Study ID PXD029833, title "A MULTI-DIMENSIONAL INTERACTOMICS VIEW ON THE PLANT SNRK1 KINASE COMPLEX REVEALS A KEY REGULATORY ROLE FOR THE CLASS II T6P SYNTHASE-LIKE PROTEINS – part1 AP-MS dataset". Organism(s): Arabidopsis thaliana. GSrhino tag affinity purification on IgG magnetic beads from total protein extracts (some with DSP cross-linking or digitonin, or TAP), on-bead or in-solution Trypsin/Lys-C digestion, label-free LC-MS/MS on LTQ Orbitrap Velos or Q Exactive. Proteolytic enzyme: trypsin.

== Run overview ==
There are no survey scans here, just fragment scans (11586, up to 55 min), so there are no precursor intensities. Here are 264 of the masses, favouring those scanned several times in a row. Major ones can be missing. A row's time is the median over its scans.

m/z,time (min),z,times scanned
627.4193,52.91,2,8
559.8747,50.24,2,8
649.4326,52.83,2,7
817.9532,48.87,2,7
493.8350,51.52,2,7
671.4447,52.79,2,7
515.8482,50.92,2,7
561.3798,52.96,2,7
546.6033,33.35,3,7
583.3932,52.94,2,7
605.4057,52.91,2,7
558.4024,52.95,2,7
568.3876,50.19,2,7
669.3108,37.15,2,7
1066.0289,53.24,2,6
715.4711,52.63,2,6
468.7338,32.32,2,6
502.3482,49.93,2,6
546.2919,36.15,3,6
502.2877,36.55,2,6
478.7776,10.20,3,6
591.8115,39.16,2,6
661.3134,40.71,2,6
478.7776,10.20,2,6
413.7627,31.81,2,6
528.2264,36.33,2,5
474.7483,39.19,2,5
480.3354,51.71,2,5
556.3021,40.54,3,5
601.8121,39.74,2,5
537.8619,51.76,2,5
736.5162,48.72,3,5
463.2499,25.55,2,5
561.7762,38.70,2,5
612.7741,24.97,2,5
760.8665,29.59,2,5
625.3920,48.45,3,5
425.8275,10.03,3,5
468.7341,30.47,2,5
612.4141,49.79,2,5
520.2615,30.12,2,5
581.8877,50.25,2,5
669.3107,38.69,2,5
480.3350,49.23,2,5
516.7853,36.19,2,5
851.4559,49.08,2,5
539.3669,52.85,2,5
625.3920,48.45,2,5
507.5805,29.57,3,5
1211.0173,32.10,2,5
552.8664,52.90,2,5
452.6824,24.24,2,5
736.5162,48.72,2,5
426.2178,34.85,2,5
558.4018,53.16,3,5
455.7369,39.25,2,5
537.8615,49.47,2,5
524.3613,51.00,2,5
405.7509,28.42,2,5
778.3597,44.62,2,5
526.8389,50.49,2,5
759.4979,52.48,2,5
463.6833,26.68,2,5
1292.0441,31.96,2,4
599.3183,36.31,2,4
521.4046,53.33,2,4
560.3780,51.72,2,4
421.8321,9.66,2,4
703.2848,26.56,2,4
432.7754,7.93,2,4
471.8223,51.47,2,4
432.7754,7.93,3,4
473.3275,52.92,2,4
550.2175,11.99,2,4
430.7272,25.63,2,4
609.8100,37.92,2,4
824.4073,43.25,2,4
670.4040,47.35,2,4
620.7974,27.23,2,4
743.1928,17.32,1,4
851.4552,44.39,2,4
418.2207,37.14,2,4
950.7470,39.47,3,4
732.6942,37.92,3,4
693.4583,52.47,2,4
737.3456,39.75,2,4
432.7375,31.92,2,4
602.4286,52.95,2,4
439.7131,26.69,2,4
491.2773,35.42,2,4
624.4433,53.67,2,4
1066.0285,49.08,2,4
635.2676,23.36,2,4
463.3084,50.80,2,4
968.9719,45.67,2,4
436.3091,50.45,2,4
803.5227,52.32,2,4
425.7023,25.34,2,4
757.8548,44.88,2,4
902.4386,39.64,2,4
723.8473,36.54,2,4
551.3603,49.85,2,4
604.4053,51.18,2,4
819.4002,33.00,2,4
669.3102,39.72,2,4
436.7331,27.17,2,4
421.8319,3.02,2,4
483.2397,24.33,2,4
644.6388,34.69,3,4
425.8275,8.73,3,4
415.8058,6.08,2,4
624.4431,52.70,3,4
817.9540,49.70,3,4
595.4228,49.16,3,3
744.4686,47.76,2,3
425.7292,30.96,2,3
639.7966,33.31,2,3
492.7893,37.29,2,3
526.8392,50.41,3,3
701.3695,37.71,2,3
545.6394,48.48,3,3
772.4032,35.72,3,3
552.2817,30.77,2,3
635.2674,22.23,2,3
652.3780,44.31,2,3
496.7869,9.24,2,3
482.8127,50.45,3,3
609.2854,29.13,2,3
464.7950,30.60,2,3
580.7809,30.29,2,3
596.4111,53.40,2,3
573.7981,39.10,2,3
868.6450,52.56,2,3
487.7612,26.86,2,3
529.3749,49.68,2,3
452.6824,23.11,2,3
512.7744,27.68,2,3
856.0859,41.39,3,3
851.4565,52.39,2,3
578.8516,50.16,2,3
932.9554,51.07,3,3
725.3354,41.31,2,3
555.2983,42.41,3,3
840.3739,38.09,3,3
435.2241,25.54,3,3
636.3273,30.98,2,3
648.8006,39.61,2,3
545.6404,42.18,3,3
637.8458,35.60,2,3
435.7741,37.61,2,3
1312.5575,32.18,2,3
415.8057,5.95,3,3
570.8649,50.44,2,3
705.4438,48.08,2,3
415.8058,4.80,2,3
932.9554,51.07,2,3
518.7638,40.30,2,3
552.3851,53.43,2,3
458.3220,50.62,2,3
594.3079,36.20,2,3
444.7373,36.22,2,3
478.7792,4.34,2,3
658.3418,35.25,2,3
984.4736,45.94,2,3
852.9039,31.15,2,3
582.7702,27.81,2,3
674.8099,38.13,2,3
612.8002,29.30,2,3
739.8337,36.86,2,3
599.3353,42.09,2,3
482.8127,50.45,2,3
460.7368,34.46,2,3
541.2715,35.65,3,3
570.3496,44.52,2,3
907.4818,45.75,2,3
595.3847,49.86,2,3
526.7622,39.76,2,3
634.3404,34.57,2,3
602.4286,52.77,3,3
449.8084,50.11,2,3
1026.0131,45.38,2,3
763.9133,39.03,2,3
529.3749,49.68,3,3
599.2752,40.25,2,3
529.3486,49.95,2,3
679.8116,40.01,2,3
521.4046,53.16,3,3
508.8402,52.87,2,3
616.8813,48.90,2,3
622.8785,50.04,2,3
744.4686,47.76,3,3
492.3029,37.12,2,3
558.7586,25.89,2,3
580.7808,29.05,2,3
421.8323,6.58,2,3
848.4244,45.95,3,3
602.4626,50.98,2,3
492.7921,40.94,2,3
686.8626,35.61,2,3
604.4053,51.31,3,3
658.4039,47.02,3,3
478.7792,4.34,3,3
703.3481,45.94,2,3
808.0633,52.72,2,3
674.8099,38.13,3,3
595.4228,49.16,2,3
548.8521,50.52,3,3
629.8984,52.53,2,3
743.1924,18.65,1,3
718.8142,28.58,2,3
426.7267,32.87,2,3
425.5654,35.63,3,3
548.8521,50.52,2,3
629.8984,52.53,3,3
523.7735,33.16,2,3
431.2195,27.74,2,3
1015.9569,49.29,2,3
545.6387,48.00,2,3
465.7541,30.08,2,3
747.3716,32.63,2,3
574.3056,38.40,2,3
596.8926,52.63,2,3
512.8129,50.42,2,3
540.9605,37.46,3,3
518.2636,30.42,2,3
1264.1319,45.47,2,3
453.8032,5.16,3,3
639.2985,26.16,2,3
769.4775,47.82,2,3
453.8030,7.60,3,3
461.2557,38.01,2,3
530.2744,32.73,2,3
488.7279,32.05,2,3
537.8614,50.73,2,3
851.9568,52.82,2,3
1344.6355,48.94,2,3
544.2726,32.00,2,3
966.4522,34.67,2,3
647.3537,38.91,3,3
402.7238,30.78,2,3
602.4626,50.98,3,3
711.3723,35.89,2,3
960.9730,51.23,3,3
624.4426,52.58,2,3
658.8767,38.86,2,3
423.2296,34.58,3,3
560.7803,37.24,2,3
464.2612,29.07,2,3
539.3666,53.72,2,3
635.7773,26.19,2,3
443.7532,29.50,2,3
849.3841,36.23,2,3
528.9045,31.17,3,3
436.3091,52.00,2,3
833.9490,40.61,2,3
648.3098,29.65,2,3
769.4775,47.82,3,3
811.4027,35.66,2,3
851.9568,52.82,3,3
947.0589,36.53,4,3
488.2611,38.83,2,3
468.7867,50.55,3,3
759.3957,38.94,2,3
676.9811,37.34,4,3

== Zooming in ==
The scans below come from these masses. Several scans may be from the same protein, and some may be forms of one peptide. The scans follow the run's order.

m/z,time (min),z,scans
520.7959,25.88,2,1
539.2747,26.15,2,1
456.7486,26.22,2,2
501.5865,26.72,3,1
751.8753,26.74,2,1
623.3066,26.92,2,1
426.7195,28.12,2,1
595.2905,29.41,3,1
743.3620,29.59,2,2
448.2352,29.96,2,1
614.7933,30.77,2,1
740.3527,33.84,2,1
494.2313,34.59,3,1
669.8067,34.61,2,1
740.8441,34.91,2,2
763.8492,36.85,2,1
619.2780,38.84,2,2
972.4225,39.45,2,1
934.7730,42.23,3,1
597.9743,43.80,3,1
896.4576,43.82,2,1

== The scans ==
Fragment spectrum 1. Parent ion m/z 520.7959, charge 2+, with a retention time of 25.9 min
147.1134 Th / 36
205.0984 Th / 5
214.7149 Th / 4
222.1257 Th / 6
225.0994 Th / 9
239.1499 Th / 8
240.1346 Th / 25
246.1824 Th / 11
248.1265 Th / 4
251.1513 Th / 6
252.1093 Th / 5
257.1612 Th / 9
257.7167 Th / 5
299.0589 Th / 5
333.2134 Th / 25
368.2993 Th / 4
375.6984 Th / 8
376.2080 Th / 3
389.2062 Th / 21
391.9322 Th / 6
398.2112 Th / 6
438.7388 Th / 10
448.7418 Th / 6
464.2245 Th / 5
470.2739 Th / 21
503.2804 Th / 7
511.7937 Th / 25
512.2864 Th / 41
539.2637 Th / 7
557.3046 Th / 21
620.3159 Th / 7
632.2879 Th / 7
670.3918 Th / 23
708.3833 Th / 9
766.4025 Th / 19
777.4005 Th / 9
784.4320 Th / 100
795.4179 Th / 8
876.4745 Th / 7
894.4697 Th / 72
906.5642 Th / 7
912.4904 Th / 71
Assigned peaks: 147.1134 [y1 +K] | 246.1824 [y2 +V] | 333.2134 [y3 +S] | 470.2739 [y4 +H] | 557.3046 [y5 +S] | 670.3918 [y6 +L] | 784.4320 [y7 +N] | 912.4904 [y8 +Q] | 257.1612 [b2 +KQ] | 708.3833 [b6] | 795.4179 [b7 +S] | 398.2112 [b7++] | 894.4697 [b8 +V] | 239.1499 [b2-H2O] | 240.1346 [b2-NH3] | 777.4005 [b7-H2O] | 389.2062 [b7-H2O++] | 876.4745 [b8-H2O] | 438.7388 [b8-H2O++] | 511.7937 [prec-H2O++] | 512.2864 [prec-NH3++] | 225.0994 [internal SH]
Candidates, best first: {"KQNLSHSVK": "99%"}

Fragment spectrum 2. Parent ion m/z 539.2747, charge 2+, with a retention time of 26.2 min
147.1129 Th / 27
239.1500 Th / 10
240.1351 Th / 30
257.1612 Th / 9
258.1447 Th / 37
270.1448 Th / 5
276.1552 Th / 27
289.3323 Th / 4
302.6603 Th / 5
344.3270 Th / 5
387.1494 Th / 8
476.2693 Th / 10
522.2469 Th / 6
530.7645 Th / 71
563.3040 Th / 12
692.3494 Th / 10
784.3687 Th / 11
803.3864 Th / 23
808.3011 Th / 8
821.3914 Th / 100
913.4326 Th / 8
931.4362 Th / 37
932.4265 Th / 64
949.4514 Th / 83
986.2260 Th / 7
Assigned peaks: 147.1129 [y1 +K] | 276.1552 [y2 +E] | 476.2693 [y4 +SL] | 563.3040 [y5 +S] | 692.3494 [y6 +E] | 821.3914 [y7 +E] | 949.4514 [y8 +Q] | 257.1612 [b2 +KQ] | 931.4362 [b8] | 258.1447 [y2-H2O] | 803.3864 [y7-H2O] | 932.4265 [y8-NH3] | 239.1500 [b2-H2O] | 240.1351 [b2-NH3] | 913.4326 [b8-H2O] | 530.7645 [prec-NH3++] | 387.1494 [internal QEE]
Candidates, best first: {"KQEESSLEK": "99%"}

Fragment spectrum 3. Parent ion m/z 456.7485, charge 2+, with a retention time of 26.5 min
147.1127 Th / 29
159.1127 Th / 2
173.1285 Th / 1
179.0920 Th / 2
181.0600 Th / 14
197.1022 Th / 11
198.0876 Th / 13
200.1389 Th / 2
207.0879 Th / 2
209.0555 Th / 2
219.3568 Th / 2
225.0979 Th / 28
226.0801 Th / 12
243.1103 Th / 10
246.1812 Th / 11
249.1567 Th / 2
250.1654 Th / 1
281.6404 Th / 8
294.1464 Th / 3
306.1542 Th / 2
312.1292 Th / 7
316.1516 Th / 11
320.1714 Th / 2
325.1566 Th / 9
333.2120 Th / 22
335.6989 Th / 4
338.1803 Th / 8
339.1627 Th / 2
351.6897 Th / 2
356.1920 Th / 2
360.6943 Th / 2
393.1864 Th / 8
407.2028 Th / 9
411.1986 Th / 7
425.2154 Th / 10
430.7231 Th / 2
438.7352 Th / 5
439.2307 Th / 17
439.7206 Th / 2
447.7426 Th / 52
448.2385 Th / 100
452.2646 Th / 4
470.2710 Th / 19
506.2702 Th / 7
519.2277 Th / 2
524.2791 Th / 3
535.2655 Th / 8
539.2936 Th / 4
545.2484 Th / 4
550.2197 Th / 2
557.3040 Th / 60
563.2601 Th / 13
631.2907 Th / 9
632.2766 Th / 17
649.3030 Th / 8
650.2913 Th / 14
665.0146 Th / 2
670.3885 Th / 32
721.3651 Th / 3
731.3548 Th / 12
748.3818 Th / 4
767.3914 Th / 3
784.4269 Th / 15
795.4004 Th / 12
Compared with scan 1, the neutral mass is about 128.09 Da lighter. The peaks in common include scan 1's y1, y2, y3, y4, y5, y6 and y7.
Assigned peaks: 147.1127 [y1 +K] | 246.1812 [y2 +V] | 333.2120 [y3 +S] | 470.2710 [y4 +H] | 557.3040 [y5 +S] | 670.3885 [y6 +L] | 335.6989 [y6++] | 784.4269 [y7 +N] | 243.1103 [b2 +QN] | 356.1920 [b3 +L] | 452.2646 [y4-H2O] | 539.2936 [y5-H2O] | 225.0979 [b2-H2O] | 226.0801 [b2-NH3] | 338.1803 [b3-H2O] | 339.1627 [b3-NH3] | 425.2154 [b4-H2O] | 563.2601 [b5-NH3] | 281.6404 [b5-H2O++] | 649.3030 [b6-H2O] | 650.2913 [b6-NH3] | 325.1566 [b6-H2O++] | 748.3818 [b7-H2O] | 447.7426 [prec-H2O++] | 448.2385 [prec-NH3++] | 312.1292 [internal SHS] | 411.1986 [internal SHSV]
Candidates, best first: {"QNLSHSVK": "99%"}

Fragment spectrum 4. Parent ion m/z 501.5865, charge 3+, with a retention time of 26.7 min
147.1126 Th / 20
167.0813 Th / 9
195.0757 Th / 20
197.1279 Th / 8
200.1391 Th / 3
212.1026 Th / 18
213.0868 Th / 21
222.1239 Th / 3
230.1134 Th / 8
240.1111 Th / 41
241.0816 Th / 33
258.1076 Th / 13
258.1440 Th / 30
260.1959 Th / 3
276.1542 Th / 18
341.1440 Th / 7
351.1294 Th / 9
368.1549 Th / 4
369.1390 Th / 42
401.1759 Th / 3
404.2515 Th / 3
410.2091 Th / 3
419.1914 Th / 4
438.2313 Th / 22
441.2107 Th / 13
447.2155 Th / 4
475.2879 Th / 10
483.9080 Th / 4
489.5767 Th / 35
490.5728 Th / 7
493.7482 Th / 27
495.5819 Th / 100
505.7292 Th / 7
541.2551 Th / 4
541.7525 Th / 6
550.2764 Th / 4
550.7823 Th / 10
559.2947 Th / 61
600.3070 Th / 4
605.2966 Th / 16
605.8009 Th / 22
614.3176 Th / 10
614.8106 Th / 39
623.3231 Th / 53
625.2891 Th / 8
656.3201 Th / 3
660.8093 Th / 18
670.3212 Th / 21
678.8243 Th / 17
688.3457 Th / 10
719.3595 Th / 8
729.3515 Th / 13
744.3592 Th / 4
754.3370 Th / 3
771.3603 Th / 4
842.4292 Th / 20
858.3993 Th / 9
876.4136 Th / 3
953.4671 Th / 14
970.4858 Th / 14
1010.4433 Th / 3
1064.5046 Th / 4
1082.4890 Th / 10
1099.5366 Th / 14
Assigned peaks: 147.1126 [y1 +K] | 276.1542 [y2 +E] | 404.2515 [y3 +K] | 475.2879 [y4 +A] | 719.3595 [y6 +DE] | 438.2313 [y7++ +R] | 559.2947 [y9++ +IE] | 623.3231 [y10++ +Q] | 258.1076 [b2 +QE] | 678.8243 [b11++] | 258.1440 [y2-H2O] | 493.7482 [y8-H2O++] | 550.7823 [y9-NH3++] | 614.3176 [y10-H2O++] | 614.8106 [y10-NH3++] | 241.0816 [b2-NH3] | 368.1549 [b3-H2O] | 369.1390 [b3-NH3] | 441.2107 [b7-H2O++] | 1010.4433 [b8-H2O] | 505.7292 [b8-H2O++] | 541.2551 [b9-H2O++] | 605.2966 [b10-H2O++] | 230.1134 [a2] | 495.5819 [prec-H2O+++] | 200.1391 [internal AK] | 401.1759 [internal ERD] | 605.8009 [b10-H2O++ isotope]
Candidates, best first: {"QEQIERDEAKEK": "99%"}

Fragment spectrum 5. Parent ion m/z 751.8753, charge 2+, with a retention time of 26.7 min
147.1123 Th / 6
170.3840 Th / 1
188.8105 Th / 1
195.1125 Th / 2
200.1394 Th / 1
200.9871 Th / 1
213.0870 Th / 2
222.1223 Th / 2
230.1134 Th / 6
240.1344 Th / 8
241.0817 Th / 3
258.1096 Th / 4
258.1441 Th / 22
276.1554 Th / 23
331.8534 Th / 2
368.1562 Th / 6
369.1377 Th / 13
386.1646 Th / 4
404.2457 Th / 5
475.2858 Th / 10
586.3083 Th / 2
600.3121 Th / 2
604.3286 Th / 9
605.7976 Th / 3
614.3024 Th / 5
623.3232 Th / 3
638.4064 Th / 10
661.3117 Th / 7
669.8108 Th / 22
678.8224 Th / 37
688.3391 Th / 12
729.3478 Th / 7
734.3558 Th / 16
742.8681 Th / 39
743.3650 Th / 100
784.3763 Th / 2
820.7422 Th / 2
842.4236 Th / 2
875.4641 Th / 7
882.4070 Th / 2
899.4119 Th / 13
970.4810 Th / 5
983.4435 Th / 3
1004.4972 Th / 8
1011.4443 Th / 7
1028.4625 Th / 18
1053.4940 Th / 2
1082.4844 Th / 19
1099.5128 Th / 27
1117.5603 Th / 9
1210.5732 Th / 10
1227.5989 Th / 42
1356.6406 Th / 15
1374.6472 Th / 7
The same neutral mass as scan 4, at another charge and at about the same time. Recurring here: scan 4's b2, b11++, y1, y2, y3, y4 and y10++.
Assigned peaks: 147.1123 [y1 +K] | 276.1554 [y2 +E] | 404.2457 [y3 +K] | 475.2858 [y4 +A] | 604.3286 [y5 +E] | 875.4641 [y7 +RD] | 1004.4972 [y8 +E] | 623.3232 [y10++ +QI] | 258.1096 [b2 +QE] | 386.1646 [b3 +Q] | 899.4119 [b7] | 1028.4625 [b8 +E] | 1099.5128 [b9 +A] | 1227.5989 [b10 +K] | 614.3024 [b10++] | 1356.6406 [b11 +E] | 678.8224 [b11++] | 258.1441 [y2-H2O] | 586.3083 [y5-H2O] | 241.0817 [b2-NH3] | 368.1562 [b3-H2O] | 369.1377 [b3-NH3] | 882.4070 [b7-NH3] | 1011.4443 [b8-NH3] | 1082.4844 [b9-NH3] | 1210.5732 [b10-NH3] | 605.7976 [b10-NH3++] | 669.8108 [b11-H2O++] | 230.1134 [a2] | 742.8681 [prec-H2O++] | 743.3650 [prec-NH3++] | 200.1394 [internal AK]
Candidates, best first: {"QEQIERDEAKEK": "99%"}

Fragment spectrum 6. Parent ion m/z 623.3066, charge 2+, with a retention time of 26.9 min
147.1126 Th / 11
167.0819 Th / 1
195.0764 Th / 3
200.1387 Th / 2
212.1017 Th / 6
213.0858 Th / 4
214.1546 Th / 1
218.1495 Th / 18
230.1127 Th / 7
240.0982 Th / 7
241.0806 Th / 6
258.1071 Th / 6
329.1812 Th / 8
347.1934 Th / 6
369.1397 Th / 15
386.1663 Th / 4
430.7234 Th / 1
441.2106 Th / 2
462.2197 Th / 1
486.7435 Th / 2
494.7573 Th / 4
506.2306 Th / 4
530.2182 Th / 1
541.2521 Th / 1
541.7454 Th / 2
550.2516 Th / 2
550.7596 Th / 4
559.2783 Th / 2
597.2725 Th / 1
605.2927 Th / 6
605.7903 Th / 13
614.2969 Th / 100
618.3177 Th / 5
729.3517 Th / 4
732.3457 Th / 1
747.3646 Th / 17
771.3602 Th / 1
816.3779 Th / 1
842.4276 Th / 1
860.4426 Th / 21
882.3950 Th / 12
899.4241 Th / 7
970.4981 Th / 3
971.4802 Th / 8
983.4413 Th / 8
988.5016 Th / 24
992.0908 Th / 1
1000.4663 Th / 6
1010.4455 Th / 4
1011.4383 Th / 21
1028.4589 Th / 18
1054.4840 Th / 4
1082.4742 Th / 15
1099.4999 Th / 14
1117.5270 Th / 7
Against scan 5, this peptide measures about 257.14 Da lighter. Recurring here: scan 5's b2, b3, b7, b8, b9 and y1. Shifted by that mass, divided by the ion's charge: scan 5's b11++ to 550.2516 (b9++ here), y4 to 218.1495 (y2 here), y5 to 347.1934 (y3 here), y7 to 618.3177 (y5 here), y8 to 747.3646 (y6 here).
Assigned peaks: 147.1126 [y1 +K] | 218.1495 [y2 +A] | 347.1934 [y3 +E] | 462.2197 [y4 +D] | 618.3177 [y5 +R] | 747.3646 [y6 +E] | 860.4426 [y7 +I] | 430.7234 [y7++] | 988.5016 [y8 +Q] | 494.7573 [y8++] | 1117.5270 [y9 +E] | 559.2783 [y9++] | 258.1071 [b2 +QE] | 386.1663 [b3 +Q] | 899.4241 [b7] | 1028.4589 [b8 +E] | 1099.4999 [b9 +A] | 550.2516 [b9++] | 200.1387 [y2-H2O] | 329.1812 [y3-H2O] | 729.3517 [y6-H2O] | 842.4276 [y7-H2O] | 970.4981 [y8-H2O] | 971.4802 [y8-NH3] | 550.7596 [y9-NH3++] | 240.0982 [b2-H2O] | 241.0806 [b2-NH3] | 369.1397 [b3-NH3] | 882.3950 [b7-NH3] | 441.2106 [b7-H2O++] | 1010.4455 [b8-H2O] | 1011.4383 [b8-NH3] | 506.2306 [b8-NH3++] | 1082.4742 [b9-NH3] | 541.2521 [b9-H2O++] | 541.7454 [b9-NH3++] | 230.1127 [a2] | 1000.4663 [a8] | 614.2969 [prec-H2O++] | 530.2182 [internal ERDE]
Candidates, best first: {"QEQIERDEAK": "99%"}

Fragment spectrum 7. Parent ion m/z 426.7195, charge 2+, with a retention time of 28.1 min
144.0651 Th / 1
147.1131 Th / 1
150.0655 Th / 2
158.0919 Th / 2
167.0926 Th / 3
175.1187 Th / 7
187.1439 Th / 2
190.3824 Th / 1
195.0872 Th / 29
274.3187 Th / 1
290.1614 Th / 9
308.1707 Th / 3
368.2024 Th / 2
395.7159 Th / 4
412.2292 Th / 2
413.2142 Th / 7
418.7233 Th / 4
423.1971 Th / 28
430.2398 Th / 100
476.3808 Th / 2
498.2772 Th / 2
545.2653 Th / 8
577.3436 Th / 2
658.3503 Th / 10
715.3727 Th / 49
Assigned peaks: 175.1187 [y1 +R] | 430.2398 [y4 +PTG] | 545.2653 [y5 +D] | 658.3503 [y6 +I] | 715.3727 [y7 +G] | 195.0872 [b2 +HG] | 308.1707 [b3 +I] | 423.1971 [b4 +D] | 158.0919 [y1-NH3] | 412.2292 [y4-H2O] | 413.2142 [y4-NH3] | 290.1614 [b3-H2O] | 167.0926 [a2]
Candidates, best first: {"HGIDPTGR": "99%"}

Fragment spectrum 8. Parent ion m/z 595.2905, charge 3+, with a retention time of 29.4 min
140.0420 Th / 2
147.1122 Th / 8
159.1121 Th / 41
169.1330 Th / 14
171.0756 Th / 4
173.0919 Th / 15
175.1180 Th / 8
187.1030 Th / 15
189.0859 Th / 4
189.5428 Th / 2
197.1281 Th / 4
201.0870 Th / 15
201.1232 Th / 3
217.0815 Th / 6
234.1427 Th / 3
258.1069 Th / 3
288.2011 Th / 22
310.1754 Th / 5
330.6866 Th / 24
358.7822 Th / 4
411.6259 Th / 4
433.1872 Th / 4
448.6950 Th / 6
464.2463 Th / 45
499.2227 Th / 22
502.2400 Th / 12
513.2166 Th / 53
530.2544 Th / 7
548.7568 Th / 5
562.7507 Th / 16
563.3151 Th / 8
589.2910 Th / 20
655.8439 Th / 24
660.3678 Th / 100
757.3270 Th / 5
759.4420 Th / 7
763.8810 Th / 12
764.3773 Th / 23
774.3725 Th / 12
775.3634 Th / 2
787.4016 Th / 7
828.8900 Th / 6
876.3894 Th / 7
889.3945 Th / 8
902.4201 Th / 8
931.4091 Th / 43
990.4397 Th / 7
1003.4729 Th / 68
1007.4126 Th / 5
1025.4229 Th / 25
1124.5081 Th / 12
Assigned peaks: 175.1180 [y1 +R] | 464.2463 [y4 +TTS] | 563.3151 [y5 +V] | 660.3678 [y6 +P] | 330.6866 [y6++] | 759.4420 [y7 +V] | 655.8439 [y11++] | 763.8810 [y13++ +SE] | 258.1069 [b3 +AGE] | 448.6950 [b8++] | 1025.4229 [b9 +E] | 513.2166 [b9++] | 1124.5081 [b10 +V] | 562.7507 [b10++] | 1007.4126 [b9-H2O] | 589.2910 [prec-H2O+++] | 169.1330 [internal VP-CO] | 171.0756 [internal TS-H2O] | 189.0859 [internal TS] | 197.1281 [internal VP] | 201.1232 [internal VT] | 217.0815 [internal ES]
Candidates, best first: {"AGESEHREEVPVTTSR": "99%"}

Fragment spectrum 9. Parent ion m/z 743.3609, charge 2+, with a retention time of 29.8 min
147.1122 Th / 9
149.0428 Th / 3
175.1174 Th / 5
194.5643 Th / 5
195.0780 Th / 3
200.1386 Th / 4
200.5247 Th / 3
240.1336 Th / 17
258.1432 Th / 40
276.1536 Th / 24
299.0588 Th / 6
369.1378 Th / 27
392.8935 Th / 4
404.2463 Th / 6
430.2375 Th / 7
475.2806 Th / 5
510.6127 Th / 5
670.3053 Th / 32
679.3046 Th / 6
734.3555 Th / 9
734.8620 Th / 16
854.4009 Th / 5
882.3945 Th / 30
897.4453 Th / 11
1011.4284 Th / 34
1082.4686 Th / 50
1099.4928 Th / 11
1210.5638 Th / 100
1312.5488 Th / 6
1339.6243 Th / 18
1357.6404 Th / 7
Relative to scan 5, the neutral mass is about 17.03 Da lighter. Recurring here: that scan's y1, y2, y3 and y4. Shifted by that mass: scan 5's b3 to 369.1378, b7 to 882.3945, b8 to 1011.4284, b9 to 1082.4686, b10 to 1210.5638.
Assigned peaks: 147.1122 [y1 +K] | 276.1536 [y2 +E] | 404.2463 [y3 +K] | 475.2806 [y4 +A] | 369.1378 [b3 +[Gln->pyro-Glu]-QEQ] | 882.3945 [b7] | 1011.4284 [b8 +E] | 1082.4686 [b9 +A] | 1210.5638 [b10 +K] | 1339.6243 [b11 +E] | 670.3053 [b11++] | 258.1432 [y2-H2O] | 1357.6404 [y11-NH3] | 734.3555 [prec-H2O++] | 200.1386 [internal AK] | 734.8620 [prec-H2O++ isotope]
Candidates, best first: {"[Gln->pyro-Glu]-QEQIERDEAKEK": "99%"}

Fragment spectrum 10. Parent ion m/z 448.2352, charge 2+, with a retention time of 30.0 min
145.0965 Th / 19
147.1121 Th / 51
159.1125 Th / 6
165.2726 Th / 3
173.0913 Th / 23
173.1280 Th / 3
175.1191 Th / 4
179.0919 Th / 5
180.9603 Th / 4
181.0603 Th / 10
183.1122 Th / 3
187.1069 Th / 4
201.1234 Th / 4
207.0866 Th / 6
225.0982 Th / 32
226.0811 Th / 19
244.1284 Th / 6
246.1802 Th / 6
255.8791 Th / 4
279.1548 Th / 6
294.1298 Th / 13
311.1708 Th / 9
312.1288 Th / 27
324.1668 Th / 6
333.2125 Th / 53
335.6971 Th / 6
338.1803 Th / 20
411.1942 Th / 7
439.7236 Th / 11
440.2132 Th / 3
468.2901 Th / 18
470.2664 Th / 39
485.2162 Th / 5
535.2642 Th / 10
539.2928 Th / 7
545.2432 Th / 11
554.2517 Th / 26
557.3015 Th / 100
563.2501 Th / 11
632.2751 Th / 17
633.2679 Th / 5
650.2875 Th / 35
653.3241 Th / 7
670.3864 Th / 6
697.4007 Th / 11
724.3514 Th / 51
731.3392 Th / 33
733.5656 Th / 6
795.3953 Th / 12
Relative to scan 3, the neutral mass is about 17.03 Da lighter. The peaks in common include scan 3's y1, y2, y3, y4, y5, y6 and y6++. Moved by the same mass: scan 3's b2 to 226.0811.
Assigned peaks: 147.1121 [y1 +K] | 246.1802 [y2 +V] | 333.2125 [y3 +S] | 470.2664 [y4 +H] | 557.3015 [y5 +S] | 279.1548 [y5++] | 670.3864 [y6 +L] | 335.6971 [y6++] | 226.0811 [b2 +[Gln->pyro-Glu]-QN] | 563.2501 [b5 +LSH] | 650.2875 [b6 +S] | 539.2928 [y5-H2O] | 545.2432 [b5-H2O] | 632.2751 [b6-H2O] | 731.3392 [b7-H2O] | 311.1708 [a3] | 535.2642 [a5] | 439.7236 [prec-NH3++] | 159.1125 [internal SV-CO] | 173.1280 [internal LS-CO] | 183.1122 [internal LS-H2O] | 187.1069 [internal SV] | 201.1234 [internal LS] | 207.0866 [internal SH-H2O] | 225.0982 [internal SH] | 312.1288 [internal SHS] | 324.1668 [internal HSV] | 338.1803 [internal LSH] | 411.1942 [internal SHSV]
Candidates, best first: {"[Gln->pyro-Glu]-QNLSHSVK": "99%"}

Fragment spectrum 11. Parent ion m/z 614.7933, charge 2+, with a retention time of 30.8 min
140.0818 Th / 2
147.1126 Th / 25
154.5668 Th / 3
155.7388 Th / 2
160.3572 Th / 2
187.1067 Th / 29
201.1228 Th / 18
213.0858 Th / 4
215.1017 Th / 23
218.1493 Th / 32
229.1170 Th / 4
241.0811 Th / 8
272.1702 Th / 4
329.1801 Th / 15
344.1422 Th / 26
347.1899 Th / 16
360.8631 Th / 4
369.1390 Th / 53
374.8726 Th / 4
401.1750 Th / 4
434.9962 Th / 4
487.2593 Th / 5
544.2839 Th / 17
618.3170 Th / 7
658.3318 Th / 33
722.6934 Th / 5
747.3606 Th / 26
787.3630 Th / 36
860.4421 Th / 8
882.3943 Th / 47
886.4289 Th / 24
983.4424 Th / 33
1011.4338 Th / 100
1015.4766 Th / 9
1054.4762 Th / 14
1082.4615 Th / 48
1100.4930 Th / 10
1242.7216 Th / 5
Against scan 6, this peptide measures about 17.03 Da lighter. The peaks in common include that scan's y1, y2, y3, y5, y6 and y7. Shifted by that mass: scan 6's b2 to 241.0811, b3 to 369.1390, b7 to 882.3943, b8 to 1011.4338, b9 to 1082.4615.
Assigned peaks: 147.1126 [y1 +K] | 218.1493 [y2 +A] | 347.1899 [y3 +E] | 618.3170 [y5 +RD] | 747.3606 [y6 +E] | 860.4421 [y7 +I] | 241.0811 [b2 +[Gln->pyro-Glu]-QE] | 369.1390 [b3 +Q] | 882.3943 [b7] | 1011.4338 [b8 +E] | 1082.4615 [b9 +A] | 201.1228 [y2-NH3] | 329.1801 [y3-H2O] | 213.0858 [a2] | 983.4424 [a8] | 1054.4762 [a9] | 401.1750 [internal ERD]
Candidates, best first: {"[Gln->pyro-Glu]-QEQIERDEAK": "99%"}
Likely also present: DVEVENGGSAPR/2 at m/z 615.29, with 215.1017 [b2] | 272.1702 [y2] | 344.1422 [b3] | 487.2593 [y5] | 544.2839 [y6] | 787.3630 [y8] | 886.4289 [y9] | 1015.4766 [y10]

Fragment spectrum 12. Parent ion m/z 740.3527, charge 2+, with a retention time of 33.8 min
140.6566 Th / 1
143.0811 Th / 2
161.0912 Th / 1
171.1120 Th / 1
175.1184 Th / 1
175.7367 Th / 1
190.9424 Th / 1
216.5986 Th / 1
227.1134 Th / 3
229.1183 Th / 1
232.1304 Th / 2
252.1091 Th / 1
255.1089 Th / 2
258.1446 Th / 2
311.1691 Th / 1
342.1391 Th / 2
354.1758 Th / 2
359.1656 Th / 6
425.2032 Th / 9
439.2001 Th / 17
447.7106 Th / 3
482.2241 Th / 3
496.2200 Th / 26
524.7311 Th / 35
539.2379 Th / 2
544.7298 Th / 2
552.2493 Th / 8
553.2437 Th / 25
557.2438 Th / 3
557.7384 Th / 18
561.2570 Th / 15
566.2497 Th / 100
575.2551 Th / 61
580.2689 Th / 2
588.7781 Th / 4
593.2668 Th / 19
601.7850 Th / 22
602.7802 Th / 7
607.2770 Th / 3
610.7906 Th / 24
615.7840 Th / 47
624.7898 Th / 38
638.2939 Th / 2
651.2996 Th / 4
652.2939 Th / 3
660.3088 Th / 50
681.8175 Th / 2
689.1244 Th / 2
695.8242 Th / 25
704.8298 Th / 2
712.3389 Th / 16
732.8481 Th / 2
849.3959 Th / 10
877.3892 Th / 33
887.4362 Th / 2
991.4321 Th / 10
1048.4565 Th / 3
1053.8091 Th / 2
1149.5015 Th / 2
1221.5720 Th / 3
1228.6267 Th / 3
Assigned peaks: 161.0912 [y2 +AA] | 232.1304 [y3 +A] | 887.4362 [y9] | 359.1656 [b3 +SRD] | 593.2668 [b5 +YA] | 877.3892 [b7 +FH] | 439.2001 [b7++] | 991.4321 [b8 +N] | 496.2200 [b8++] | 1048.4565 [b9 +G] | 524.7311 [b9++] | 1149.5015 [b10 +T] | 575.2551 [b10++] | 624.7898 [b11++ +V] | 660.3088 [b12++ +A] | 695.8242 [b13++ +A] | 143.0811 [y2-H2O] | 227.1134 [b2-NH3] | 342.1391 [b3-NH3] | 566.2497 [b10-H2O++] | 615.7840 [b11-H2O++] | 651.2996 [b12-H2O++] | 849.3959 [a7] | 171.1120 [internal VA] | 252.1091 [internal HN] | 258.1446 [internal GTV]
Candidates, best first: {"SRDYAFHNGTVAAA": "99%"}

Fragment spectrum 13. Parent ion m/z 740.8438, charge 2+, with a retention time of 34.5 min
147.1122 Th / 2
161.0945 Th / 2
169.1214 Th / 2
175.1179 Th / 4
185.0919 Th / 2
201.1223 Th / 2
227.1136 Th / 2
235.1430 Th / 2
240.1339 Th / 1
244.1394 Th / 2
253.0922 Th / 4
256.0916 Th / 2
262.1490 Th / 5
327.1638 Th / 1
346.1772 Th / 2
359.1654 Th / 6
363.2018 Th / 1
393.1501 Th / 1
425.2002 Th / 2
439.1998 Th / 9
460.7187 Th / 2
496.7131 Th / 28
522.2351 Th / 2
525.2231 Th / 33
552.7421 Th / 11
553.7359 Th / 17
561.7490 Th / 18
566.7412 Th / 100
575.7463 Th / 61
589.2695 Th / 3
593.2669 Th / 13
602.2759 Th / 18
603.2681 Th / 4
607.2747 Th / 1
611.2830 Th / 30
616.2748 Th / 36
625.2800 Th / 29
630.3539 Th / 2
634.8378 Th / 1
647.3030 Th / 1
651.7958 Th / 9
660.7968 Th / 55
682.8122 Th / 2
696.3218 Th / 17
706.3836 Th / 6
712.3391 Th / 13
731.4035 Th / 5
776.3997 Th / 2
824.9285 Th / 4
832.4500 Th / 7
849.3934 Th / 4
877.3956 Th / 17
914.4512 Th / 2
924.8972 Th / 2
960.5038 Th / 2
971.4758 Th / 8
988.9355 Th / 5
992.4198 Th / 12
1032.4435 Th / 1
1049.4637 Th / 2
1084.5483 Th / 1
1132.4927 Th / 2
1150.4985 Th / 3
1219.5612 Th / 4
Compared with scan 12, this peptide measures about 0.98 Da heavier. The peaks in common include that scan's b3, b5, b7, b7++ and y2. Shifted by that mass, divided by the ion's charge: scan 12's b8 to 992.4198, b8++ to 496.7131, b9++ to 525.2231, b10 to 1150.4985, b10++ to 575.7463.
Assigned peaks: 161.0945 [y2 +AA] | 244.1394 [b2 +SR] | 359.1654 [b3 +D] | 522.2351 [b4 +Y] | 593.2669 [b5 +A] | 877.3956 [b7 +FH] | 439.1998 [b7++] | 992.4198 [b8 +N[Deamidated]] | 496.7131 [b8++] | 525.2231 [b9++ +G] | 1150.4985 [b10 +T] | 575.7463 [b10++] | 625.2800 [b11++ +V] | 660.7968 [b12++ +A] | 696.3218 [b13++ +A] | 227.1136 [b2-NH3] | 1132.4927 [b10-H2O] | 566.7412 [b10-H2O++] | 616.2748 [b11-H2O++] | 651.7958 [b12-H2O++] | 849.3934 [a7] | 201.1223 [internal TV] | 253.0922 [internal HN[Deamidated]]
Candidates, best first: {"SRDYAFHN[Deamidated]GTVAAA": "99%"}

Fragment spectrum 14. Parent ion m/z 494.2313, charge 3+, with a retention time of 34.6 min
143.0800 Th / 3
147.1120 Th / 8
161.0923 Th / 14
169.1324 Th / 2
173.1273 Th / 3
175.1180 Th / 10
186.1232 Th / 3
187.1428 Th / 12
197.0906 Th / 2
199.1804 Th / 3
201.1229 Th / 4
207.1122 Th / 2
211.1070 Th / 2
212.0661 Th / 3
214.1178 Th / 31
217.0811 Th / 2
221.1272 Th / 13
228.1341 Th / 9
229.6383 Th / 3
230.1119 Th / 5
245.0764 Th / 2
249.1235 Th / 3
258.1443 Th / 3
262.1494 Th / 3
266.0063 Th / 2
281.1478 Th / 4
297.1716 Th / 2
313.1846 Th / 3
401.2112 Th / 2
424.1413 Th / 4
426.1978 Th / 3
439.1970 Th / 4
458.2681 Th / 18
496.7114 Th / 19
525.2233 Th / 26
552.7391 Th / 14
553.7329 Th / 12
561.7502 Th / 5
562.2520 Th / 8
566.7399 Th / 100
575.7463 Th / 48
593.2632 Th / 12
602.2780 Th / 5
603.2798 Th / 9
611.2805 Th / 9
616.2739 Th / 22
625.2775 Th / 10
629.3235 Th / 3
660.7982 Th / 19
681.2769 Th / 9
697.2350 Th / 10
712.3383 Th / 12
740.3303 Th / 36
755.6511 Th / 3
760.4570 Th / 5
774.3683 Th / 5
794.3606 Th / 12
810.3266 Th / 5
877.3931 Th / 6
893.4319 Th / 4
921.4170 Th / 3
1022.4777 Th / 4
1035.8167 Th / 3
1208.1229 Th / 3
The same neutral mass as scan 13, in a different charge state and at about the same time. The peaks in common include that scan's b7, b7++, b8++, b9++, b10++, b11++, b12++ and y2.
Assigned peaks: 161.0923 [y2 +AA] | 593.2632 [b5] | 740.3303 [b6 +F] | 877.3931 [b7 +H] | 439.1970 [b7++] | 496.7114 [b8++ +N[Deamidated]] | 525.2233 [b9++ +G] | 575.7463 [b10++ +T] | 625.2775 [b11++ +V] | 660.7982 [b12++ +A] | 143.0800 [y2-H2O] | 214.1178 [y3-H2O] | 313.1846 [y4-H2O] | 566.7399 [b10-H2O++] | 616.2739 [b11-H2O++] | 712.3383 [a6] | 173.1273 [internal TV-CO] | 201.1229 [internal TV] | 258.1443 [internal GTV]
Candidates, best first: {"SRDYAFHN[Deamidated]GTVAAA": "99%"}

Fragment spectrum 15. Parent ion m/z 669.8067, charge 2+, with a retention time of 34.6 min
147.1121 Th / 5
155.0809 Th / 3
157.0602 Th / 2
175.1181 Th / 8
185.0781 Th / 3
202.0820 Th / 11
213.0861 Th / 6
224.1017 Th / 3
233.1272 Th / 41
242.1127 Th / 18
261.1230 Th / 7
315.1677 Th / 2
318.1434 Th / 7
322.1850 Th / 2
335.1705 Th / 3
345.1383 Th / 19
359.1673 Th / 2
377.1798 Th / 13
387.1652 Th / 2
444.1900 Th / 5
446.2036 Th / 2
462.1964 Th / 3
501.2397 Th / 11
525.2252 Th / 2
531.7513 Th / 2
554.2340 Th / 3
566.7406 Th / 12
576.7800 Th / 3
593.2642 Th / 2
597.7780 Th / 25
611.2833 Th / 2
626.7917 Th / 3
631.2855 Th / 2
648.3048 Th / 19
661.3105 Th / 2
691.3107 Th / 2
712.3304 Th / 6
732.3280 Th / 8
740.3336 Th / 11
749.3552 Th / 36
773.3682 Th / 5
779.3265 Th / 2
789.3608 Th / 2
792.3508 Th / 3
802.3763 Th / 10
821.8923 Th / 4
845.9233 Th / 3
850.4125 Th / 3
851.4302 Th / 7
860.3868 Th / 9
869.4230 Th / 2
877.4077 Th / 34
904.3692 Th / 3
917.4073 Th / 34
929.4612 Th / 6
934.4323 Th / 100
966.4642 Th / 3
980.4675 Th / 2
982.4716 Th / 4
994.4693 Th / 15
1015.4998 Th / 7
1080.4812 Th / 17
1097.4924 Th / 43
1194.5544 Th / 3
Assigned peaks: 345.1383 [y3 +PDN] | 501.2397 [y4 +R] | 648.3048 [y5 +F] | 749.3552 [y6 +T] | 877.4077 [y7 +Q] | 934.4323 [y8 +G] | 1097.4924 [y9 +Y] | 1194.5544 [y10 +P] | 597.7780 [y10++] | 242.1127 [b3 +SGP] | 462.1964 [b5 +YG] | 994.4693 [b9] | 631.2855 [y5-NH3] | 732.3280 [y6-NH3] | 860.3868 [y7-NH3] | 917.4073 [y8-NH3] | 1080.4812 [y9-NH3] | 224.1017 [b3-H2O] | 387.1652 [b4-H2O] | 444.1900 [b5-H2O] | 155.0809 [internal GP] | 213.0861 [internal PD] | 233.1272 [internal PY-CO] | 261.1230 [internal PY] | 318.1434 [internal GPY] | 359.1673 [internal QTF-H2O] | 377.1798 [internal QTF] | 446.2036 [internal PYGQ]
Candidates, best first: {"SGPYGQTFRPDN": "99%"}

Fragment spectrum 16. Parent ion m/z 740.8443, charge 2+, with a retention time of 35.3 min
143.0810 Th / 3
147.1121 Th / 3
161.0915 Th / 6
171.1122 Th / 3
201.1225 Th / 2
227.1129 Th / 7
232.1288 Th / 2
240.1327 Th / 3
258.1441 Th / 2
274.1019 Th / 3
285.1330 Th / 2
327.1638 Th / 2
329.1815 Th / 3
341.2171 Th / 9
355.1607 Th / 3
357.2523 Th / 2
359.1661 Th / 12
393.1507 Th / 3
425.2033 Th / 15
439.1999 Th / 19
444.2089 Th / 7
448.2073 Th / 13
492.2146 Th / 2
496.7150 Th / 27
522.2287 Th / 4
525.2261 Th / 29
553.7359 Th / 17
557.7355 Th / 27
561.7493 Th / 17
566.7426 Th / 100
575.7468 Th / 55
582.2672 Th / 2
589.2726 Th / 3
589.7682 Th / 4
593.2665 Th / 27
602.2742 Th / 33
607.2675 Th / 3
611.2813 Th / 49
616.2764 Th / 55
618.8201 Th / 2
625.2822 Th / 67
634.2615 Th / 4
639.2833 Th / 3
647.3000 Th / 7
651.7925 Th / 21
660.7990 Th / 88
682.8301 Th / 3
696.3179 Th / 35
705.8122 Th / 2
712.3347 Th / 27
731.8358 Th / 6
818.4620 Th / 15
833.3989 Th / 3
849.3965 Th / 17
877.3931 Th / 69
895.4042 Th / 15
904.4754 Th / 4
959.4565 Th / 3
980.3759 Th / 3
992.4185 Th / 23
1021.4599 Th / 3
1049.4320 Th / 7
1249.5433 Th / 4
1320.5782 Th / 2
Same precursor as scan 13. The peaks in common include scan 13's b8, b8++, b9++, b10++, b11++, b12++, b13++ and y2.
Assigned peaks: 161.0915 [y2 +AA] | 232.1288 [y3 +A] | 959.4565 [y10] | 359.1661 [b3 +SRD] | 522.2287 [b4 +Y] | 593.2665 [b5 +A] | 877.3931 [b7 +FH] | 439.1999 [b7++] | 992.4185 [b8 +N[Deamidated]] | 496.7150 [b8++] | 1049.4320 [b9 +G] | 525.2261 [b9++] | 575.7468 [b10++ +T] | 625.2822 [b11++ +V] | 660.7990 [b12++ +A] | 696.3179 [b13++ +A] | 143.0810 [y2-H2O] | 227.1129 [b2-NH3] | 566.7426 [b10-H2O++] | 616.2764 [b11-H2O++] | 651.7925 [b12-H2O++] | 849.3965 [a7] | 731.8358 [prec-H2O++] | 171.1122 [internal VA] | 201.1225 [internal TV] | 240.1327 [internal GTV-H2O] | 258.1441 [internal GTV] | 274.1019 [internal N[Deamidated]GT] | 285.1330 [internal FH] | 329.1815 [internal GTVA]
Candidates, best first: {"SRDYAFHN[Deamidated]GTVAAA": "99%"}

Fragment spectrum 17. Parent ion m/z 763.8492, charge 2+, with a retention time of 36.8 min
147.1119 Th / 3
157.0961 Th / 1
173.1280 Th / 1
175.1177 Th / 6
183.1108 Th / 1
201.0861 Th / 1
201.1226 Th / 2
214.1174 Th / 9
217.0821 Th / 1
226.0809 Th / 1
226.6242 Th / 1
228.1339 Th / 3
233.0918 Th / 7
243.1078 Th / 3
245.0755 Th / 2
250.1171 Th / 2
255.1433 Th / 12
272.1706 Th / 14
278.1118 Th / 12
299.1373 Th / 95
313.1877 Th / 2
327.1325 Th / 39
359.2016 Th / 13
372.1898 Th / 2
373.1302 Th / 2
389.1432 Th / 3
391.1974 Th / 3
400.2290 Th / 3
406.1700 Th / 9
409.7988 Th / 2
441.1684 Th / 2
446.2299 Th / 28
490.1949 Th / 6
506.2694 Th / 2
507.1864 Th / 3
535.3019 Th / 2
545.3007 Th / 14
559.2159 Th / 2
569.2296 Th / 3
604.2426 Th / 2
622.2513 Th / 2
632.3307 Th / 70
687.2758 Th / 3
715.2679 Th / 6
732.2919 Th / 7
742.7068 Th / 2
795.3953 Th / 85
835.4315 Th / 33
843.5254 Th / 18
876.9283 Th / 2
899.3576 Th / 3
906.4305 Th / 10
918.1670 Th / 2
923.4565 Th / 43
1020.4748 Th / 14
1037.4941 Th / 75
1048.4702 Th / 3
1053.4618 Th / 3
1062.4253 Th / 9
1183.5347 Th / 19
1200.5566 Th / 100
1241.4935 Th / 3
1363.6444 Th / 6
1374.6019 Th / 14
Assigned peaks: 175.1177 [y1 +R] | 272.1706 [y2 +P] | 359.2016 [y3 +S] | 446.2299 [y4 +S] | 545.3007 [y5 +V] | 632.3307 [y6 +S] | 795.3953 [y7 +Y] | 923.4565 [y8 +Q] | 1037.4941 [y9 +N] | 1200.5566 [y10 +Y] | 327.1325 [b2 +YY] | 490.1949 [b3 +Y] | 604.2426 [b4 +N] | 732.2919 [b5 +Q] | 255.1433 [y2-NH3] | 906.4305 [y8-NH3] | 1020.4748 [y9-NH3] | 1183.5347 [y10-NH3] | 715.2679 [b5-NH3] | 299.1373 [a2] | 243.1078 [internal NQ] | 250.1171 [internal YN-CO] | 278.1118 [internal YN] | 406.1700 [internal YNQ] | 569.2296 [internal YYNQ]
Candidates, best first: {"YYYNQYSVSSPR": "99%"}

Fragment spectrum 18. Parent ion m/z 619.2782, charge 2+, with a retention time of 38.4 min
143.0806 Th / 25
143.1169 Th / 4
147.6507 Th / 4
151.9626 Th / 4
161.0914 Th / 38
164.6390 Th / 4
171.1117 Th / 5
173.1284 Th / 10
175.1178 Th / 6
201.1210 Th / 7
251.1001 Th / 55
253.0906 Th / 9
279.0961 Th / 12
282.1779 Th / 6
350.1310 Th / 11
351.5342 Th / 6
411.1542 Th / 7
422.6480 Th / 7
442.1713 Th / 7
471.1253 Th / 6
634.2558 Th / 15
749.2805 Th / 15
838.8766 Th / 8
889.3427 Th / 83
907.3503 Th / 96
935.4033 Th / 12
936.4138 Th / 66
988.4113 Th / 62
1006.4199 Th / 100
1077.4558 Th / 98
Relative to scan 14, this peptide measures about 243.13 Da lighter. Shared peaks include scan 14's y2. Moved by the same mass: scan 14's b5 to 350.1310 (b3 here), b7 to 634.2558 (b5 here).
Assigned peaks: 161.0914 [y2 +AA] | 279.0961 [b2 +DY] | 350.1310 [b3 +A] | 634.2558 [b5 +FH] | 749.2805 [b6 +N[Deamidated]] | 907.3503 [b8 +GT] | 1006.4199 [b9 +V] | 1077.4558 [b10 +A] | 143.0806 [y2-H2O] | 889.3427 [b8-H2O] | 988.4113 [b9-H2O] | 251.1001 [a2] | 143.1169 [internal VA-CO] | 171.1117 [internal VA] | 173.1284 [internal TV-CO] | 201.1210 [internal TV] | 253.0906 [internal HN[Deamidated]]
Candidates, best first: {"DYAFHN[Deamidated]GTVAAA": "99%"}

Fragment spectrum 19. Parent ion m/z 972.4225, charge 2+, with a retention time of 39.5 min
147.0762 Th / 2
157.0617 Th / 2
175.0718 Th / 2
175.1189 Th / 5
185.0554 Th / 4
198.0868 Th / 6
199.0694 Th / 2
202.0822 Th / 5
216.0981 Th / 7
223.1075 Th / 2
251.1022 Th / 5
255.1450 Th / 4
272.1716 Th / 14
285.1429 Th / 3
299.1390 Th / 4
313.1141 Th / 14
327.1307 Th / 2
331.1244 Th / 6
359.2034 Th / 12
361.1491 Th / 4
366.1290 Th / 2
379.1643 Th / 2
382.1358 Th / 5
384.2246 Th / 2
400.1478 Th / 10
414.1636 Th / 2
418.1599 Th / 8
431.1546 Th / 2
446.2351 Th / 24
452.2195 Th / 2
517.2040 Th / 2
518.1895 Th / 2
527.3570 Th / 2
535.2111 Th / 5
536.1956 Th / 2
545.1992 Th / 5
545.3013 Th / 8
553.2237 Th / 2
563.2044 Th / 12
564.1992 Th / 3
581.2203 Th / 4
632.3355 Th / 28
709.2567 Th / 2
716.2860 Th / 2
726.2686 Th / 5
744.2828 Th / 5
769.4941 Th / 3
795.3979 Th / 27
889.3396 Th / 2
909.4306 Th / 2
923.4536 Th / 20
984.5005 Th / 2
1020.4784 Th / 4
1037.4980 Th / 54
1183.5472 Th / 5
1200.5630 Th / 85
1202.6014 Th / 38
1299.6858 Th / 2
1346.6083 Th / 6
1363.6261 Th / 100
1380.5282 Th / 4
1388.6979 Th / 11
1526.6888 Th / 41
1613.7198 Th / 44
Compared with scan 17, this peptide measures about 417.15 Da heavier. Recurring here: that scan's y3, y4, y5, y6, y7, y8, y9 and y10. Moved by the same mass: that scan's b2 to 744.2828 (b6 here).
Assigned peaks: 175.1189 [y1 +R] | 272.1716 [y2 +P] | 359.2034 [y3 +S] | 446.2351 [y4 +S] | 545.3013 [y5 +V] | 632.3355 [y6 +S] | 795.3979 [y7 +Y] | 923.4536 [y8 +Q] | 1037.4980 [y9 +N] | 1200.5630 [y10 +Y] | 1363.6261 [y11 +Y] | 1526.6888 [y12 +Y] | 1613.7198 [y13 +S] | 331.1244 [b3 +N[Deamidated]SQ] | 418.1599 [b4 +S] | 581.2203 [b5 +Y] | 744.2828 [b6 +Y] | 255.1450 [y2-NH3] | 1020.4784 [y9-NH3] | 1183.5472 [y10-NH3] | 1346.6083 [y11-NH3] | 185.0554 [b2-H2O] | 313.1141 [b3-H2O] | 400.1478 [b4-H2O] | 563.2044 [b5-H2O] | 726.2686 [b6-H2O] | 889.3396 [b7-H2O] | 175.0718 [a2] | 553.2237 [a5] | 716.2860 [a6] | 198.0868 [internal SQ-H2O] | 216.0981 [internal SQ] | 223.1075 [internal SY-CO] | 251.1022 [internal SY] | 299.1390 [internal YY-CO] | 327.1307 [internal YY] | 414.1636 [internal SYY]
Candidates, best first: {"N[Deamidated]SQSYYYNQYSVSSPR": "80%", "NSQ[Deamidated]SYYYNQYSVSSPR": "20%"}
The fragments leave the site open.

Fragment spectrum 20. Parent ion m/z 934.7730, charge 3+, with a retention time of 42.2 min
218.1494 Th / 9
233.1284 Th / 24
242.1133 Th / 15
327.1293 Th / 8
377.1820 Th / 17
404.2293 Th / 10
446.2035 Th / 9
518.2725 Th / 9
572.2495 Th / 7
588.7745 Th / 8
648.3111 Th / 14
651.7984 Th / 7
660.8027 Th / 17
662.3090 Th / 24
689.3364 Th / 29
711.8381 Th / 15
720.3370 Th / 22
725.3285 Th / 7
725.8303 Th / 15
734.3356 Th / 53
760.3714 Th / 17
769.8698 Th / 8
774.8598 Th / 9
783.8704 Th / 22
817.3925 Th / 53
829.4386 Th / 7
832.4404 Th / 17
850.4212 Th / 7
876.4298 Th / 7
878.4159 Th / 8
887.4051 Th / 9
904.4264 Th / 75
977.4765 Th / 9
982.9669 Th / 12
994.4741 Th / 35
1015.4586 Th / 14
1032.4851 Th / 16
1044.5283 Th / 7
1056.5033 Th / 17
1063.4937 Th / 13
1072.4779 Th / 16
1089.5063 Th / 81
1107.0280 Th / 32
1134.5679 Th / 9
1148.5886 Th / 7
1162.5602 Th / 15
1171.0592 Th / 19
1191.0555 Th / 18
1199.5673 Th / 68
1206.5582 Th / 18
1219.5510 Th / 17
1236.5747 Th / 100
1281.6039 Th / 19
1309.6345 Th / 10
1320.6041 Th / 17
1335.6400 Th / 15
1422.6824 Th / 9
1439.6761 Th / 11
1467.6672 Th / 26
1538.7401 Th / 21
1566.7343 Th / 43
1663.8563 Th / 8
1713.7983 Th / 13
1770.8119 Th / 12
Assigned peaks: 218.1494 [y2 +AK] | 404.2293 [y3 +W] | 518.2725 [y4 +N] | 689.3364 [y6 +GN] | 760.3714 [y7 +A] | 817.3925 [y8 +G] | 904.4264 [y9 +S] | 1032.4851 [y10 +Q] | 1089.5063 [y11 +G] | 1236.5747 [y12 +F] | 1335.6400 [y13 +V] | 982.9669 [y18++] | 1056.5033 [y19++ +F] | 1107.0280 [y20++ +T] | 1171.0592 [y21++ +Q] | 1199.5673 [y22++ +G] | 242.1133 [b3 +SGP] | 994.4741 [b9] | 1206.5582 [b11 +PD] | 1320.6041 [b12 +N] | 660.8027 [b12++] | 1467.6672 [b13 +F] | 734.3356 [b13++] | 1566.7343 [b14 +V] | 783.8704 [b14++] | 1713.7983 [b15 +F] | 1770.8119 [b16 +G] | 887.4051 [y9-NH3] | 1015.4586 [y10-NH3] | 1072.4779 [y11-NH3] | 1219.5510 [y12-NH3] | 572.2495 [b6-H2O] | 651.7984 [b12-H2O++] | 725.3285 [b13-H2O++] | 774.8598 [b14-H2O++] | 1439.6761 [a13] | 1538.7401 [a14] | 327.1293 [internal PDN] | 377.1820 [internal QTF] | 446.2035 [internal PYGQ] | 720.3370 [internal PDNFVF]
Candidates, best first: {"SGPYGQTFRPDNFVFGQSGAGNNWAK": "99%"}

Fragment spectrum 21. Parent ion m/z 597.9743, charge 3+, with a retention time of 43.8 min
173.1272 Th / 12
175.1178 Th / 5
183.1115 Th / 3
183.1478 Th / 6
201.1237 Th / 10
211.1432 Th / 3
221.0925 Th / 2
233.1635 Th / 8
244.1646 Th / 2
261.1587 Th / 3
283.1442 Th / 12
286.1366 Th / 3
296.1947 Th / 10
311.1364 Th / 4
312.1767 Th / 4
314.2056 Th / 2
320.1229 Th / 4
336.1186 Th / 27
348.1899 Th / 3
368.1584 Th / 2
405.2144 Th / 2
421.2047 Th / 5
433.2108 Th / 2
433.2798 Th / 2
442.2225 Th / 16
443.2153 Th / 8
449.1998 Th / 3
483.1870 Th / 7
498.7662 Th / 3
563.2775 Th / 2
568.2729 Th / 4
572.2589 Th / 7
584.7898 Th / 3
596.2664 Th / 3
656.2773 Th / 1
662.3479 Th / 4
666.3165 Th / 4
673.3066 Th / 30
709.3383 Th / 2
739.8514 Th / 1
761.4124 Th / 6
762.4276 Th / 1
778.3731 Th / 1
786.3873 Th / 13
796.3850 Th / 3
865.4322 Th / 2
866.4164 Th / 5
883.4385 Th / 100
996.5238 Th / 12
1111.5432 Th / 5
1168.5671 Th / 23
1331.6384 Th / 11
Assigned peaks: 175.1178 [y1 +R] | 312.1767 [y2 +H] | 443.2153 [y3 +M] | 572.2589 [y4 +E] | 673.3066 [y5 +T] | 786.3873 [y6 +I] | 883.4385 [y7 +P] | 442.2225 [y7++] | 996.5238 [y8 +L] | 498.7662 [y8++] | 1111.5432 [y9 +D] | 1168.5671 [y10 +G] | 584.7898 [y10++] | 1331.6384 [y11 +Y] | 666.3165 [y11++] | 739.8514 [y12++ +F] | 201.1237 [b2 +LS] | 314.2056 [b3 +L] | 796.3850 [b7] | 656.2773 [y5-NH3] | 865.4322 [y7-H2O] | 866.4164 [y7-NH3] | 183.1115 [b2-H2O] | 296.1947 [b3-H2O] | 778.3731 [b7-H2O] | 173.1272 [a2] | 183.1478 [internal LP-CO] | 211.1432 [internal LP] | 221.0925 [internal YG] | 233.1635 [internal LF-CO] | 261.1587 [internal LF] | 283.1442 [internal FY-CO] | 286.1366 [internal GDL] | 311.1364 [internal FY] | 336.1186 [internal YGD] | 348.1899 [internal SLF] | 368.1584 [internal FYG] | 449.1998 [internal YGDL] | 483.1870 [internal FYGD]
Candidates, best first: {"LSLFYGDLPITEMHR": "99%"}

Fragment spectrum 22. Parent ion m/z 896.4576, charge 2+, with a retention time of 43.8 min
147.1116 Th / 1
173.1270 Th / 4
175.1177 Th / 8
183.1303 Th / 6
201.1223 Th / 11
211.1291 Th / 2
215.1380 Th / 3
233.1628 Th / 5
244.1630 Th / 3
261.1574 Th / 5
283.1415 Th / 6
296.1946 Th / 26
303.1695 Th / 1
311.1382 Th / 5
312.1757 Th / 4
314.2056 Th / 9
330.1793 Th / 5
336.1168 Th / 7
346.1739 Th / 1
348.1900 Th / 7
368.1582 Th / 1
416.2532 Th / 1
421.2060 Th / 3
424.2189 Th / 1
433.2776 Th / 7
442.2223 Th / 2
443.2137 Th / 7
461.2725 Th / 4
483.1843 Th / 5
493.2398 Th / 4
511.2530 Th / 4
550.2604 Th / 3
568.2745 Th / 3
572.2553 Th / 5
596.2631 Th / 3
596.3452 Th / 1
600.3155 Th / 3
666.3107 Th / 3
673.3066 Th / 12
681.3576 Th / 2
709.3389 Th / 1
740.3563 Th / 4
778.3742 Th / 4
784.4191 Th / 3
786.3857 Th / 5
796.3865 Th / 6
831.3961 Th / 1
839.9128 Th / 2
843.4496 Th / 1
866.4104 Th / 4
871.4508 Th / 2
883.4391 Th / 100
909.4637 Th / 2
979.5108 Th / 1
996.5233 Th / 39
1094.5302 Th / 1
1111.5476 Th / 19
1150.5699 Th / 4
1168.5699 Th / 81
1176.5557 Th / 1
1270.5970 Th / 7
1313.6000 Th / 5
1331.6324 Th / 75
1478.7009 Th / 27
Same neutral mass as scan 21, in a different charge state and at about the same time. Shared peaks include scan 21's y5, y6, y7, y7++, y8, y9, y10 and y11.
Assigned peaks: 175.1177 [y1 +R] | 312.1757 [y2 +H] | 443.2137 [y3 +M] | 572.2553 [y4 +E] | 673.3066 [y5 +T] | 786.3857 [y6 +I] | 883.4391 [y7 +P] | 442.2223 [y7++] | 996.5233 [y8 +L] | 1111.5476 [y9 +D] | 1168.5699 [y10 +G] | 1331.6324 [y11 +Y] | 1478.7009 [y12 +F] | 839.9128 [y14++ +SL] | 201.1223 [b2 +LS] | 314.2056 [b3 +L] | 461.2725 [b4 +F] | 681.3576 [b6 +YG] | 796.3865 [b7 +D] | 909.4637 [b8 +L] | 866.4104 [y7-NH3] | 1094.5302 [y9-NH3] | 1150.5699 [y10-H2O] | 831.3961 [y14-NH3++] | 296.1946 [b3-H2O] | 778.3742 [b7-H2O] | 173.1270 [a2] | 433.2776 [a4] | 215.1380 [internal IT] | 233.1628 [internal LF-CO] | 261.1574 [internal LF] | 283.1415 [internal FY-CO] | 311.1382 [internal FY] | 330.1793 [internal SLF-H2O] | 336.1168 [internal YGD] | 348.1900 [internal SLF] | 368.1582 [internal FYG] | 424.2189 [internal LFY] | 483.1843 [internal FYGD] | 511.2530 [internal SLFY]
Candidates, best first: {"LSLFYGDLPITEMHR": "99%"}

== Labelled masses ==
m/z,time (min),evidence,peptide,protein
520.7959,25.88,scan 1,KQNLSHSVK,FLZ1
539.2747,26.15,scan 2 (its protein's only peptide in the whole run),KQEESSLEK,MTB (rests on one peptide)
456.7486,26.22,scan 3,QNLSHSVK,FLZ1
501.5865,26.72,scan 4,QEQIERDEAKEK,FLZ1
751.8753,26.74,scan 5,QEQIERDEAKEK,FLZ1
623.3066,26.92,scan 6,QEQIERDEAK,FLZ1
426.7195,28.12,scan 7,HGIDPTGR,TUBB3 (or a close relative)
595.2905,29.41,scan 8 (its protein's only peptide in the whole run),AGESEHREEVPVTTSR,RCF3 (rests on one peptide)
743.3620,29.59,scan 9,[Gln->pyro-Glu]-QEQIERDEAKEK,FLZ1
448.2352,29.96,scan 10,[Gln->pyro-Glu]-QNLSHSVK,FLZ1
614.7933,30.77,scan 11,[Gln->pyro-Glu]-QEQIERDEAK,FLZ1
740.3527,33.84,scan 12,SRDYAFHNGTVAAA,FLZ1
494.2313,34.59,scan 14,SRDYAFHN[Deamidated]GTVAAA,FLZ1
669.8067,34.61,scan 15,SGPYGQTFRPDN,TUBB3
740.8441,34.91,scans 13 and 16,SRDYAFHN[Deamidated]GTVAAA,FLZ1
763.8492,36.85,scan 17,YYYNQYSVSSPR,FLZ1
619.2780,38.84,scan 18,DYAFHN[Deamidated]GTVAAA,FLZ1
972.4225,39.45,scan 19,N[Deamidated]SQSYYYNQYSVSSPR (site uncertain),FLZ1
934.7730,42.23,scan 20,SGPYGQTFRPDNFVFGQSGAGNNWAK,TUBB3
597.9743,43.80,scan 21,LSLFYGDLPITEMHR,RPS4
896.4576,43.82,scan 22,LSLFYGDLPITEMHR,RPS4

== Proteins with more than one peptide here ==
- Scans 1, 3, 4, 5, 6, 9, 10, 11, 12, 13, 14, 16, 17, 18 and 19: 8 peptides of FCS-Like Zinc finger 1 (FLZ1, Q9FGQ9). These scans cover residues 63-78, 130-150 and 164-177 of its 177 residues.
- Scans 7, 15 and 20: 3 peptides of Tubulin beta-3 chain (TUBB3, Q9ASR0). These scans cover residues 28-35 and 78-103 of its 450 residues. 1 of the peptides could also come from a close relative.